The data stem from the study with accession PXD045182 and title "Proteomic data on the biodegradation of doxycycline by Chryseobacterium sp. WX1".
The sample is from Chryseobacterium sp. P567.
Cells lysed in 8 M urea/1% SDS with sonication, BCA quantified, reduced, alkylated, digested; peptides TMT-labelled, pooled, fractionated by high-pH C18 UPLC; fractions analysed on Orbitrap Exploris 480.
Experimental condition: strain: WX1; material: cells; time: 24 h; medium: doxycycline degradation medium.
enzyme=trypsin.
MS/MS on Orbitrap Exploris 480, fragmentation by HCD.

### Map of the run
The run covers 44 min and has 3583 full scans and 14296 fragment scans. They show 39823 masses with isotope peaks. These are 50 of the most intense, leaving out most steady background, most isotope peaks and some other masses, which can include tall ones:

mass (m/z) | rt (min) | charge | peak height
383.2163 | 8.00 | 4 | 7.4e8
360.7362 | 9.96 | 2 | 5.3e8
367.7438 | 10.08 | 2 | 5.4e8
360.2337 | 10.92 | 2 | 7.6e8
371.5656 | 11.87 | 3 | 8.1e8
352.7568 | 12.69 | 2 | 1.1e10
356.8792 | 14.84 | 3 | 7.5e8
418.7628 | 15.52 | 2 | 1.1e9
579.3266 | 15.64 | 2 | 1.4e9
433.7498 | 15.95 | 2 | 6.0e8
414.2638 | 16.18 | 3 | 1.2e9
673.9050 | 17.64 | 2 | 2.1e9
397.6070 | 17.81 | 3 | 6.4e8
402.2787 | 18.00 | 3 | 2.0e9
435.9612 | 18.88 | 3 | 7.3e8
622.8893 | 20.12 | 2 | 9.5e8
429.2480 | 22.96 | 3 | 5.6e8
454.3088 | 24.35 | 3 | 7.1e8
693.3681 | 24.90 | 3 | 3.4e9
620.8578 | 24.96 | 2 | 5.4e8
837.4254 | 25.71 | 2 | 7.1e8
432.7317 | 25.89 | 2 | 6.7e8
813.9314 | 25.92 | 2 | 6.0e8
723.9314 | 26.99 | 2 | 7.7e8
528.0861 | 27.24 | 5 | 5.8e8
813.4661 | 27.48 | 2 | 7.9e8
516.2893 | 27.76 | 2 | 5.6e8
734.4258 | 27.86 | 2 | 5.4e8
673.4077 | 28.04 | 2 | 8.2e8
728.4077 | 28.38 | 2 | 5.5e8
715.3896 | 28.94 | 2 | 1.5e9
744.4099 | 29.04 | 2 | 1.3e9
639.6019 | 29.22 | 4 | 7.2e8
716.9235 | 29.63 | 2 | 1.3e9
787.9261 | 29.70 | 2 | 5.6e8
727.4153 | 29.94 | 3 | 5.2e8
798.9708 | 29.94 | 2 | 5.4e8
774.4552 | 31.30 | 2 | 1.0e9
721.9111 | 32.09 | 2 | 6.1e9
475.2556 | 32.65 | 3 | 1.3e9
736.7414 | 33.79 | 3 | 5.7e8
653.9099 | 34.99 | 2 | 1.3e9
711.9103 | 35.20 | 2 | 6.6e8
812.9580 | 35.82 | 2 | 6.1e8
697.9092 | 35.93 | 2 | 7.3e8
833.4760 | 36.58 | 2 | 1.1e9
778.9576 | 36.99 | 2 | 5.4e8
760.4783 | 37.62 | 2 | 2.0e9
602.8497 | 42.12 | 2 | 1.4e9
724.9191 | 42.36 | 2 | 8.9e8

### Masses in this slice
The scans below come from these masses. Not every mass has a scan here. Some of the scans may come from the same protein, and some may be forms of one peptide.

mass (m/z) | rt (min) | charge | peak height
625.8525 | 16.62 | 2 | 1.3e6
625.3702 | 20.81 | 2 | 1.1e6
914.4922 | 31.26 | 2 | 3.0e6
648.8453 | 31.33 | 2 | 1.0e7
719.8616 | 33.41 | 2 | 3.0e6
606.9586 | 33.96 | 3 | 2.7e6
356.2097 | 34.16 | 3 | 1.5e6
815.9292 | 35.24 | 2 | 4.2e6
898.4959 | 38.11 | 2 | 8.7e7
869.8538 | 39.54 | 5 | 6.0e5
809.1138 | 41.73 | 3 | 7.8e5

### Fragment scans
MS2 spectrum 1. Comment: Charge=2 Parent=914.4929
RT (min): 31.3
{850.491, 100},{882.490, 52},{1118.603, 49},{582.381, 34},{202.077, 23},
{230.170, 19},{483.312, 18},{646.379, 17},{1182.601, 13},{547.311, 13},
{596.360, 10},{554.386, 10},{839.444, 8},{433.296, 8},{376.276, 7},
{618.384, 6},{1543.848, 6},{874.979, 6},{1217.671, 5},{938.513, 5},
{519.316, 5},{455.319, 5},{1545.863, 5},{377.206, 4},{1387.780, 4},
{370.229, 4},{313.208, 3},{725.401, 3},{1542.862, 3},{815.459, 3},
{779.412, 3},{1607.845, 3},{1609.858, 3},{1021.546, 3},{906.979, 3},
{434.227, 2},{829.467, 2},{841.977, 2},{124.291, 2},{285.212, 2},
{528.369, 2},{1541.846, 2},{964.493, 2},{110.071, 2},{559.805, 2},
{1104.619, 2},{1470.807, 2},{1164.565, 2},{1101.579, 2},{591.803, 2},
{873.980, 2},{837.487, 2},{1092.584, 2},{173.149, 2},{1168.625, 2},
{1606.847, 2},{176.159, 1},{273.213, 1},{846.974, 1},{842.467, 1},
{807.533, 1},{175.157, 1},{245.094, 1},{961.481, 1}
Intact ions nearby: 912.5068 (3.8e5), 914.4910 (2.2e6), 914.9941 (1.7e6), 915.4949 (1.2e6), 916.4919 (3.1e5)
Annotated peaks:
m/z 376.28: y1
m/z 433.30: y2
m/z 596.36: y3
m/z 725.40: y4
m/z 839.44: y5
m/z 938.51: y6
m/z 1182.60: y8
m/z 591.80: y8++
m/z 377.21: b1
m/z 434.23: b2
m/z 547.31: b3
m/z 646.38: b4
m/z 1021.55: y7-CH4SO
m/z 1118.60: y8-CH4SO
m/z 559.81: y8-CH4SO++
m/z 1217.67: y9-CH4SO
m/z 1387.78: y11-CH4SO
m/z 370.23: b2-CH4SO
m/z 483.31: b3-CH4SO
m/z 582.38: b4-CH4SO
m/z 1168.63: b9-CH4SO
m/z 519.32: a3
m/z 618.38: a4
m/z 882.49: parent-CH4SO++
m/z 230.17: tag ion
Interpretation: [+229.1629]-M[+15.9949]GLVPM[+15.9949]VNEYGK[+229.1629] (secure, 99%)
Protein: Type VI secretion system contractile sheath protein TssC (EU348_16560, A0A411DQQ7, Chryseobacterium indologenes)

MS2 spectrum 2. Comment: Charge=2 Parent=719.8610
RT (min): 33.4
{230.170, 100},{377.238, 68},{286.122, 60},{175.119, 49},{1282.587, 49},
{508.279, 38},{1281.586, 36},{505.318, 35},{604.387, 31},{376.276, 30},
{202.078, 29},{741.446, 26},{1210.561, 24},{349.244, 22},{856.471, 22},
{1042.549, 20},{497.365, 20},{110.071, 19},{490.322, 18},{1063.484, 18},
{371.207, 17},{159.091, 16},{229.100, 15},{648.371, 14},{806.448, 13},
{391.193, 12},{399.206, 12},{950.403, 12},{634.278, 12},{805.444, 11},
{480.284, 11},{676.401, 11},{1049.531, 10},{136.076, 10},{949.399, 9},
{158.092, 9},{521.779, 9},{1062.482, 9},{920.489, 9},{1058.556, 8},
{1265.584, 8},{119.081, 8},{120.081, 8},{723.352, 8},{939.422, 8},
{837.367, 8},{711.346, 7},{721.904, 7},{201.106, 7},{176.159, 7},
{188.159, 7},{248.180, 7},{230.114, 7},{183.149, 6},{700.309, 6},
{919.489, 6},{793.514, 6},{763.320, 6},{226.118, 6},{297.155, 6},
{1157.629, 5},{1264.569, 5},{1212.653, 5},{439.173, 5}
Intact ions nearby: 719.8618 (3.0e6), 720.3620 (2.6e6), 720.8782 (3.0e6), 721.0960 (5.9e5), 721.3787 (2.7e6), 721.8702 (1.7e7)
Annotated peaks:
m/z 175.12: y1
m/z 391.19: y3
m/z 634.28: y5
m/z 763.32: y6
m/z 949.40: y7
m/z 1062.48: y8
m/z 377.24: b1
m/z 490.32: b2
m/z 676.40: b3
m/z 805.44: b4
m/z 919.49: b5
m/z 158.09: y1-NH3
m/z 349.24: a1
m/z 711.35: parent-NH3++
m/z 120.08: F immonium
m/z 159.09: W immonium
m/z 230.17: tag ion
Interpretation: [+229.1629]-FLWENESER (probable, 95%)
Protein: Glycosyltransferase family 1 protein (EU348_22300, A0A411DTU4, Chryseobacterium indologenes)

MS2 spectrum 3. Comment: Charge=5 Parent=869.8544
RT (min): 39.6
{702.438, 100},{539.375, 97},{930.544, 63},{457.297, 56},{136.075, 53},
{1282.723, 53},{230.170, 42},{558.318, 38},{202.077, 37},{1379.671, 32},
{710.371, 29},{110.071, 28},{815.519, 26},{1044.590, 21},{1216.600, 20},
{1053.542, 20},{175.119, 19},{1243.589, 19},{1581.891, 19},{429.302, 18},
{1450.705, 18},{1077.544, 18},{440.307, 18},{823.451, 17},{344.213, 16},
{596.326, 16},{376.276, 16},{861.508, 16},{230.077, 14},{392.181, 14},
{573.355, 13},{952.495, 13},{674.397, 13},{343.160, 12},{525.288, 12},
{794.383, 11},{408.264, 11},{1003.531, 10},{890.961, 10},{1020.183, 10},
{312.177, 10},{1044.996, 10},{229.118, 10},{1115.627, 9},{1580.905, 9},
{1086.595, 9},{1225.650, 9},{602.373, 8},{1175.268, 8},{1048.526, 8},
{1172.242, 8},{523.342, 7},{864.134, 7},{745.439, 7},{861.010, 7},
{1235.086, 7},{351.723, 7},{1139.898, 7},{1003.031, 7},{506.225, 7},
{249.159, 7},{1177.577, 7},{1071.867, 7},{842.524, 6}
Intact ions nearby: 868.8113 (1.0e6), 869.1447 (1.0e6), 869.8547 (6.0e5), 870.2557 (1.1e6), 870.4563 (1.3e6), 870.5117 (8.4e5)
Annotated peaks:
m/z 175.12: y1
m/z 312.18: y2
m/z 525.29: y4
m/z 596.33: y5
m/z 710.37: y6
m/z 823.45: y7
m/z 952.50: y8
m/z 1053.54: y9
m/z 1216.60: y10
m/z 1379.67: y11
m/z 1450.71: y12
m/z 794.38: y13++
m/z 1045.00: y17++
m/z 1243.59: y21++
m/z 1020.18: y24+++
m/z 1077.54: y26+++
m/z 1177.58: y29+++
m/z 440.31: b2
m/z 539.38: b3
m/z 702.44: b4
m/z 815.52: b5
m/z 930.54: b6
m/z 1044.59: b7
m/z 1115.63: b8
m/z 1235.09: y21-NH3++
m/z 229.12: LD internal
m/z 230.08: DN internal
m/z 343.16: LDN internal
m/z 392.18: YLD internal
m/z 506.23: YLDN internal
m/z 573.36: SQK[+229.1629] internal
m/z 110.07: H immonium
m/z 136.08: Y immonium
m/z 230.17: tag ion
Interpretation: [+229.1629]-PLVYLDNAATSQK[+229.1629]PNSVLEVC[+57.0215]HAYYTELNANVHR (secure, 99%)
Protein: a variant or close relative of Cysteine desulfurase (AOB46_08555, A0A0N0IWV9, Chryseobacterium indologenes)

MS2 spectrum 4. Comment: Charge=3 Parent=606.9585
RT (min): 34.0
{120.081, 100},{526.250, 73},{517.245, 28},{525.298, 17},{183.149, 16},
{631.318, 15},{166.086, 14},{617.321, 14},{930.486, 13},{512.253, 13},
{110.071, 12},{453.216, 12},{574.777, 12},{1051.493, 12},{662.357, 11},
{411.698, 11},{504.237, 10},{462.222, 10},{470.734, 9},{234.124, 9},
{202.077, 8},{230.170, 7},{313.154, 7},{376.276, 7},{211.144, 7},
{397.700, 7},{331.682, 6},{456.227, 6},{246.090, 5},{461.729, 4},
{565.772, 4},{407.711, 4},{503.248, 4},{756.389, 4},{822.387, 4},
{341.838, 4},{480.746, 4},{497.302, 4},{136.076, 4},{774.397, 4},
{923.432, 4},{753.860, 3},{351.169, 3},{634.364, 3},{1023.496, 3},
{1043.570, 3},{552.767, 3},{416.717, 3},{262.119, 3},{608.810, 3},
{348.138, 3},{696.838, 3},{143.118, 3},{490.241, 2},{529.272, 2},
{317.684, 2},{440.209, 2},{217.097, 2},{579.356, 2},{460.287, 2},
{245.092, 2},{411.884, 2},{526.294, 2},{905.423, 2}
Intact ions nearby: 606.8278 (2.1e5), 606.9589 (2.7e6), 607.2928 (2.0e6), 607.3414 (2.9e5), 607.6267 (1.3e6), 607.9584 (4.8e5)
Annotated peaks:
m/z 166.09: y1
m/z 313.15: y2
m/z 525.30: b3
m/z 662.36: b4
m/z 331.68: b4++
m/z 822.39: b5
m/z 411.70: b5++
m/z 923.43: b6
m/z 462.22: b6++
m/z 1051.49: b7
m/z 526.25: b7++
m/z 574.78: b8++
m/z 631.32: b9++
m/z 696.84: b10++
m/z 753.86: b11++
m/z 905.42: b6-H2O
m/z 453.22: b6-H2O++
m/z 517.25: b7-H2O++
m/z 565.77: b8-H2O++
m/z 497.30: a3
m/z 634.36: a4
m/z 1023.50: a7
m/z 183.15: PI-CO internal
m/z 211.14: PI internal
m/z 234.12: NF-CO internal
m/z 246.09: MN internal
m/z 262.12: NF internal
m/z 456.23: PIMN internal
m/z 110.07: H immonium
m/z 120.08: F immonium
m/z 230.17: tag ion
Interpretation: [+229.1629]-TGHHC[+57.0215]TQPIMNFF (secure, 99%)
Protein: Cysteine desulfurase (AOB46_08555, A0A0N0IWV9, Chryseobacterium indologenes)

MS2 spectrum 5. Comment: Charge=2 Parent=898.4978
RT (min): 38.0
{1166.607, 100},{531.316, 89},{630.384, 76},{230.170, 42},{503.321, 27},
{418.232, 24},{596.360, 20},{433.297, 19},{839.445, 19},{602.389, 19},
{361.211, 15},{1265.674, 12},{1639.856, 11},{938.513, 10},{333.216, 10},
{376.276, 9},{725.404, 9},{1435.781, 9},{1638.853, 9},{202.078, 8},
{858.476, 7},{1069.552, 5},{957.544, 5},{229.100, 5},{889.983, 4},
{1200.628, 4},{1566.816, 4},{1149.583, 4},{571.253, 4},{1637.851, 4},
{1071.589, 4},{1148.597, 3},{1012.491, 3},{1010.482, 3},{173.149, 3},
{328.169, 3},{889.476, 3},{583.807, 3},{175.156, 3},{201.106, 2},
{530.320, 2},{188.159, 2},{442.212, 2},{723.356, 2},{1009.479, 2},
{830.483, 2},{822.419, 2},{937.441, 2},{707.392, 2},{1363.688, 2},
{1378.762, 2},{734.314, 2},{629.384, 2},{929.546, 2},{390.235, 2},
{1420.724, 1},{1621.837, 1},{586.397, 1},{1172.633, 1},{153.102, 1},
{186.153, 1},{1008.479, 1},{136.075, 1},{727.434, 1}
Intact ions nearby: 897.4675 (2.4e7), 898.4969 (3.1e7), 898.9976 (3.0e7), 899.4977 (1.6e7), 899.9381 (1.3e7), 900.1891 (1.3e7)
Relative to scan 1, the neutral mass is about 31.99 Da lighter. Shared peaks include scan 1's y1, y2, y3, y4, y5 and y6.
Annotated peaks:
m/z 376.28: y1
m/z 433.30: y2
m/z 596.36: y3
m/z 725.40: y4
m/z 839.45: y5
m/z 938.51: y6
m/z 1069.55: y7
m/z 1166.61: y8
m/z 583.81: y8++
m/z 1265.67: y9
m/z 1378.76: y10
m/z 1435.78: y11
m/z 361.21: b1
m/z 418.23: b2
m/z 531.32: b3
m/z 630.38: b4
m/z 727.43: b5
m/z 858.48: b6
m/z 957.54: b7
m/z 1071.59: b8
m/z 1200.63: b9
m/z 1363.69: b10
m/z 1420.72: b11
m/z 707.39: y4-H2O
m/z 822.42: y5-NH3
m/z 1148.60: y8-H2O
m/z 1149.58: y8-NH3
m/z 333.22: a1
m/z 390.24: a2
m/z 503.32: a3
m/z 602.39: a4
m/z 830.48: a6
m/z 929.55: a7
m/z 1172.63: a9
m/z 889.98: parent-NH3++
m/z 201.11: PM-CO internal
m/z 229.10: PM internal
m/z 328.17: VPM internal
m/z 442.21: PMVN internal
m/z 571.25: PMVNE internal
m/z 734.31: PMVNEY internal
m/z 136.08: Y immonium
m/z 230.17: tag ion
Interpretation: [+229.1629]-MGLVPMVNEYGK[+229.1629] (secure, 99%)
Protein: Type VI secretion system contractile sheath protein TssC (EU348_16560, A0A411DQQ7, Chryseobacterium indologenes)

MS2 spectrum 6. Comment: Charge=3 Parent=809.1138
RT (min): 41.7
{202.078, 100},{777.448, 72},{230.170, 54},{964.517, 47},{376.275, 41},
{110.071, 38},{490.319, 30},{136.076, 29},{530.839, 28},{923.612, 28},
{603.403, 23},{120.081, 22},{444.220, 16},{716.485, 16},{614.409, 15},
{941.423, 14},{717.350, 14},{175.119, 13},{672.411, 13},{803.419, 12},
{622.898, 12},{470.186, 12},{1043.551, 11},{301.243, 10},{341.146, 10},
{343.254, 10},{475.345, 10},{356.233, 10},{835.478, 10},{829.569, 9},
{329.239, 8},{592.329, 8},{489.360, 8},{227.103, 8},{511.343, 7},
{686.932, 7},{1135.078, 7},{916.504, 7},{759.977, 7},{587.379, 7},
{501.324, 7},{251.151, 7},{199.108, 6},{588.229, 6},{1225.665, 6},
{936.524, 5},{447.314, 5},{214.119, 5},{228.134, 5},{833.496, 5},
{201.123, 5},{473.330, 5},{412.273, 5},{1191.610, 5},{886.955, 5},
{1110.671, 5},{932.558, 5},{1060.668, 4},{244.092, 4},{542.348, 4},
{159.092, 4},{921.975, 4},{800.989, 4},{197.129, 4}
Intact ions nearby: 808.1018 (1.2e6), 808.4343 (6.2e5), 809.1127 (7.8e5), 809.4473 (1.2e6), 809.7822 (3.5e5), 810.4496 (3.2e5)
Annotated peaks:
m/z 376.28: y1
m/z 490.32: y2
m/z 603.40: y3
m/z 716.49: y4
m/z 829.57: y5
m/z 343.25: b1
m/z 672.41: b4
m/z 835.48: b5
m/z 964.52: b6
m/z 1043.55: b7-H2O
m/z 936.52: a6
m/z 341.15: PEN internal
m/z 470.19: EPEN internal
m/z 136.08: Y immonium
m/z 230.17: tag ion
Interpretation: [+229.1629]-ILSEYEPENEYLLLNK[+229.1629] (secure, 99%)
Protein: Glycosyltransferase family 1 protein (EU348_22300, A0A411DTU4, Chryseobacterium indologenes)

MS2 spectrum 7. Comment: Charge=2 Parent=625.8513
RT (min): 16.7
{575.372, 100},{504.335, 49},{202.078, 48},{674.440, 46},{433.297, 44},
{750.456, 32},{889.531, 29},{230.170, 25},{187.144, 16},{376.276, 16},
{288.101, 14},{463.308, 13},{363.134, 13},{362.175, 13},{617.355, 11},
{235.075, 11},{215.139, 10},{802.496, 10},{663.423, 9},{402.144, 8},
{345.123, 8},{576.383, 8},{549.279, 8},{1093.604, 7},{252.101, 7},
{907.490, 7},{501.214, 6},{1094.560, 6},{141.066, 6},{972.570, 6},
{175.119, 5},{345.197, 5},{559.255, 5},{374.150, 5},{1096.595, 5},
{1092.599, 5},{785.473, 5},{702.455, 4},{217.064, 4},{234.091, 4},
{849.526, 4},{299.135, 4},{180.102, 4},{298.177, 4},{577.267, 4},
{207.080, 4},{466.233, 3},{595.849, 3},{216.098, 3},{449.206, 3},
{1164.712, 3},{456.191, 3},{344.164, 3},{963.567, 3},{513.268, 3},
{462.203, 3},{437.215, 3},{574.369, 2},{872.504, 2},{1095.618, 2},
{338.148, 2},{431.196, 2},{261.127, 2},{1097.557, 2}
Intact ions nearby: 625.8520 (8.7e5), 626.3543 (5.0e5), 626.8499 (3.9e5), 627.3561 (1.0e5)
Annotated peaks:
m/z 376.28: y1
m/z 433.30: y2
m/z 504.34: y3
m/z 575.37: y4
m/z 674.44: y5
m/z 802.50: y6
m/z 889.53: y7
m/z 215.14: b2
m/z 362.18: b3
m/z 449.21: b4
m/z 577.27: b5
m/z 785.47: y6-NH3
m/z 872.50: y7-NH3
m/z 972.57: y8-CH4SO
m/z 298.18: b3-CH4SO
m/z 344.16: b3-H2O
m/z 431.20: b4-H2O
m/z 513.27: b5-CH4SO
m/z 559.26: b5-H2O
m/z 187.14: a2
m/z 207.08: M[+15.9949]S-CO internal
m/z 216.10: SQ internal
m/z 217.06: M[+15.9949]S-H2O internal
m/z 235.08: M[+15.9949]S internal
m/z 261.13: LM[+15.9949] internal
m/z 345.12: M[+15.9949]SQ-H2O internal
m/z 363.13: M[+15.9949]SQ internal
m/z 462.20: M[+15.9949]SQV internal
m/z 230.17: tag ion
Interpretation: TLM[+15.9949]SQVAAGK[+229.1629] (secure, 99%)
Protein: Type VI secretion system contractile sheath protein TssC (EU348_16560, A0A411DQQ7, Chryseobacterium indologenes)

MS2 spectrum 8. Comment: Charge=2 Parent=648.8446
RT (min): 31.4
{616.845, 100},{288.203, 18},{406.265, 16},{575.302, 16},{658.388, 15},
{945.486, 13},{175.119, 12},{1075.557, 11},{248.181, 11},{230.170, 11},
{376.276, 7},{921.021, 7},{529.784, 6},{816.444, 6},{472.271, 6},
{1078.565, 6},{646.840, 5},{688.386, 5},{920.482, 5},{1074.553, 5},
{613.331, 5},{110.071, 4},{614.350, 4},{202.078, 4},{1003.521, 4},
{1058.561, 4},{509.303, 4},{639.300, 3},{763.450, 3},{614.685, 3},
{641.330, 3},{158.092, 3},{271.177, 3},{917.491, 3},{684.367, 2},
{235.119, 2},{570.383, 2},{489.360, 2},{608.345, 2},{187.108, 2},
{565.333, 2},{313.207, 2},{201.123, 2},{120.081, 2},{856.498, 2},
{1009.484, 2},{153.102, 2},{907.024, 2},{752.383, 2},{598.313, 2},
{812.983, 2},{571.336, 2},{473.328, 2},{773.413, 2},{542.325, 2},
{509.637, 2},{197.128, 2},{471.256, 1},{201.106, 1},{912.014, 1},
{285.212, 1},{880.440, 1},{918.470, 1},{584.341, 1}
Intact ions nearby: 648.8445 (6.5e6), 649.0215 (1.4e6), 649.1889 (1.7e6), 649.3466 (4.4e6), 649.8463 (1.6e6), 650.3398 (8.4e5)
Annotated peaks:
m/z 175.12: y1
m/z 288.20: y2
m/z 658.39: y5
m/z 773.41: y6
m/z 920.48: y7
m/z 639.30: b3
m/z 752.38: b4
m/z 880.44: b5
m/z 1009.48: b6
m/z 158.09: y1-NH3
m/z 271.18: y2-NH3
m/z 575.30: b3-CH4SO
m/z 688.39: b4-CH4SO
m/z 816.44: b5-CH4SO
m/z 945.49: b6-CH4SO
m/z 616.85: parent-CH4SO++
m/z 120.08: F immonium
m/z 230.17: tag ion
Interpretation: [+229.1629]-M[+15.9949]FDIQEIR (secure, 99%)
Protein: Cysteine desulfurase (AOB46_08555, A0A0N0IWV9, Chryseobacterium indologenes)

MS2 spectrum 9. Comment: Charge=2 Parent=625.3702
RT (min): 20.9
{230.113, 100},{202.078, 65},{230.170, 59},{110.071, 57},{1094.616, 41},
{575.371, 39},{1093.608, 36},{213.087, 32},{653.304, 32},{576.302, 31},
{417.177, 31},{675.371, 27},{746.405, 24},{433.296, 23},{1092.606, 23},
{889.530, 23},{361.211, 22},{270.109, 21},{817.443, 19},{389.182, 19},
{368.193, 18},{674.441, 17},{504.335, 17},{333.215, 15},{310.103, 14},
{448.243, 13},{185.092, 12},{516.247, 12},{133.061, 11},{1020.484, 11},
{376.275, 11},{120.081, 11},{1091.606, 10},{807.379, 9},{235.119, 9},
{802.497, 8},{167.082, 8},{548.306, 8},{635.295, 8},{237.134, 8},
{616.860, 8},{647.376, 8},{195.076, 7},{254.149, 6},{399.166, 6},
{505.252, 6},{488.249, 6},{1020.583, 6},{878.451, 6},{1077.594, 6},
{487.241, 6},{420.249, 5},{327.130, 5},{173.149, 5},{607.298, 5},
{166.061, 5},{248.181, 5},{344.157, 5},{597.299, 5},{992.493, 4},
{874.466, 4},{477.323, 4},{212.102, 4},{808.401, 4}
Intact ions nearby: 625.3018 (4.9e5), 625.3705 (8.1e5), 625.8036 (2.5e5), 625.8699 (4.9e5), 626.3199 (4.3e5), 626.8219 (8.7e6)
Relative to scan 7, the neutral mass is about 0.96 Da lighter. Shared peaks include that scan's y1, y2, y3, y4, y5, y6 and y7. Shifted by that mass: scan 7's b3 to 361.21 (b1 here), b4 to 448.24 (b2 here), b5 to 576.30 (b3 here).
Annotated peaks:
m/z 376.28: y1
m/z 433.30: y2
m/z 504.34: y3
m/z 575.37: y4
m/z 674.44: y5
m/z 802.50: y6
m/z 889.53: y7
m/z 361.21: b1
m/z 448.24: b2
m/z 576.30: b3
m/z 675.37: b4
m/z 746.41: b5
m/z 817.44: b6
m/z 874.47: b7
m/z 333.22: a1
m/z 420.25: a2
m/z 548.31: a3
m/z 647.38: a4
m/z 616.86: parent-NH3++
m/z 230.17: tag ion
Interpretation: [+229.1629]-MSQVAAGK[+229.1629] (secure, 99%)
Protein: Type VI secretion system contractile sheath protein TssC (EU348_16560, A0A411DQQ7, Chryseobacterium indologenes)

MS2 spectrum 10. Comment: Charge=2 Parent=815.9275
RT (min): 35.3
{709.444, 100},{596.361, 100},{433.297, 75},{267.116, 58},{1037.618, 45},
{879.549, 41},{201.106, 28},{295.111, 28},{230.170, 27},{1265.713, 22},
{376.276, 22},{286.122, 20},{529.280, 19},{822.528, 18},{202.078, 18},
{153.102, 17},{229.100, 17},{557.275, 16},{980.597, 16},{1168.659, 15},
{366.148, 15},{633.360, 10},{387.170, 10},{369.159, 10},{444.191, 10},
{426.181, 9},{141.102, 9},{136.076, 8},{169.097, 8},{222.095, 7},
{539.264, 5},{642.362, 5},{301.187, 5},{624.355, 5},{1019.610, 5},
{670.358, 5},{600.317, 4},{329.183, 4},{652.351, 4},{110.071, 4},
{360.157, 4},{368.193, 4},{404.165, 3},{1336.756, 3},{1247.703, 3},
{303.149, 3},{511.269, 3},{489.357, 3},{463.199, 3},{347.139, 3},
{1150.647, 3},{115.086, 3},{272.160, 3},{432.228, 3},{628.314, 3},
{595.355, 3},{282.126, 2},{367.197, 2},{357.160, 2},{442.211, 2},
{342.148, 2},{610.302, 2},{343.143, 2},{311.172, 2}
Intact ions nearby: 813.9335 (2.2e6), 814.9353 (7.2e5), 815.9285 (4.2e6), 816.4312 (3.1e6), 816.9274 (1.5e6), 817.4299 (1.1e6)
Annotated peaks:
m/z 376.28: y1
m/z 433.30: y2
m/z 596.36: y3
m/z 709.44: y4
m/z 822.53: y5
m/z 879.55: y6
m/z 980.60: y7
m/z 1037.62: y8
m/z 1168.66: y9
m/z 1265.71: y10
m/z 633.36: y10++
m/z 1336.76: y11
m/z 295.11: b2
m/z 366.15: b3
m/z 463.20: b4
m/z 1019.61: y8-H2O
m/z 1150.65: y9-H2O
m/z 1247.70: y10-H2O
m/z 624.36: y10-H2O++
m/z 267.12: a2
m/z 141.10: AP-CO internal
m/z 169.10: AP internal
m/z 201.11: PM-CO internal
m/z 229.10: PM internal
m/z 272.16: TGI internal
m/z 286.12: PMG internal
m/z 329.18: GTGI internal
m/z 347.14: MGTG internal
m/z 357.16: APMG internal
m/z 387.17: PMGT internal
m/z 444.19: PMGTG internal
m/z 557.28: PMGTGI internal
m/z 136.08: Y immonium
m/z 230.17: tag ion
Interpretation: MYAPMGTGILYGK[+229.1629] (secure, 99%)
Protein: Cysteine desulfurase (AOB46_08555, A0A0N0IWV9, Chryseobacterium indologenes)

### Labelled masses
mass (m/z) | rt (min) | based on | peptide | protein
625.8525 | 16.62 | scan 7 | TLM[+15.9949]SQVAAGK[+229.1629] | Type VI secretion system contractile sheath protein TssC (A0A411DQQ7)
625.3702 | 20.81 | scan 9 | [+229.1629]-MSQVAAGK[+229.1629] | Type VI secretion system contractile sheath protein TssC (A0A411DQQ7)
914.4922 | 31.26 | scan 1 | [+229.1629]-M[+15.9949]GLVPM[+15.9949]VNEYGK[+229.1629] | Type VI secretion system contractile sheath protein TssC (A0A411DQQ7)
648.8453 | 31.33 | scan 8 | [+229.1629]-M[+15.9949]FDIQEIR | Cysteine desulfurase (A0A0N0IWV9)
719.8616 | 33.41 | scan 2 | [+229.1629]-FLWENESER | Glycosyltransferase family 1 protein (A0A411DTU4)
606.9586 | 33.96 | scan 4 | [+229.1629]-TGHHC[+57.0215]TQPIMNFF | Cysteine desulfurase (A0A0N0IWV9)
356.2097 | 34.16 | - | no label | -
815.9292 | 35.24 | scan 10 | MYAPMGTGILYGK[+229.1629] | Cysteine desulfurase (A0A0N0IWV9)
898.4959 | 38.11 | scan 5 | [+229.1629]-MGLVPMVNEYGK[+229.1629] | Type VI secretion system contractile sheath protein TssC (A0A411DQQ7)
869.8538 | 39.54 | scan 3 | [+229.1629]-PLVYLDNAATSQK[+229.1629]PNSVLEVC[+57.0215]HAYYTELNANVHR | a variant or close relative of Cysteine desulfurase (A0A0N0IWV9)
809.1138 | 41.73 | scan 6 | [+229.1629]-ILSEYEPENEYLLLNK[+229.1629] | Glycosyltransferase family 1 protein (A0A411DTU4)

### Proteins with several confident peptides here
- Scans 1, 5, 7 and 9: 3 peptides of Type VI secretion system contractile sheath protein TssC (EU348_16560, A0A411DQQ7, Chryseobacterium indologenes). These scans cover residues 281-290 and 316-327 of its 453 residues.
- Scans 2 and 6: 2 peptides of Glycosyltransferase family 1 protein (EU348_22300, A0A411DTU4, Chryseobacterium indologenes). These scans cover residues 27-42 and 326-334 of its 365 residues.
- Scans 3, 4, 8 and 10: 4 peptides of Cysteine desulfurase (AOB46_08555, A0A0N0IWV9, Chryseobacterium indologenes) or of its close relatives.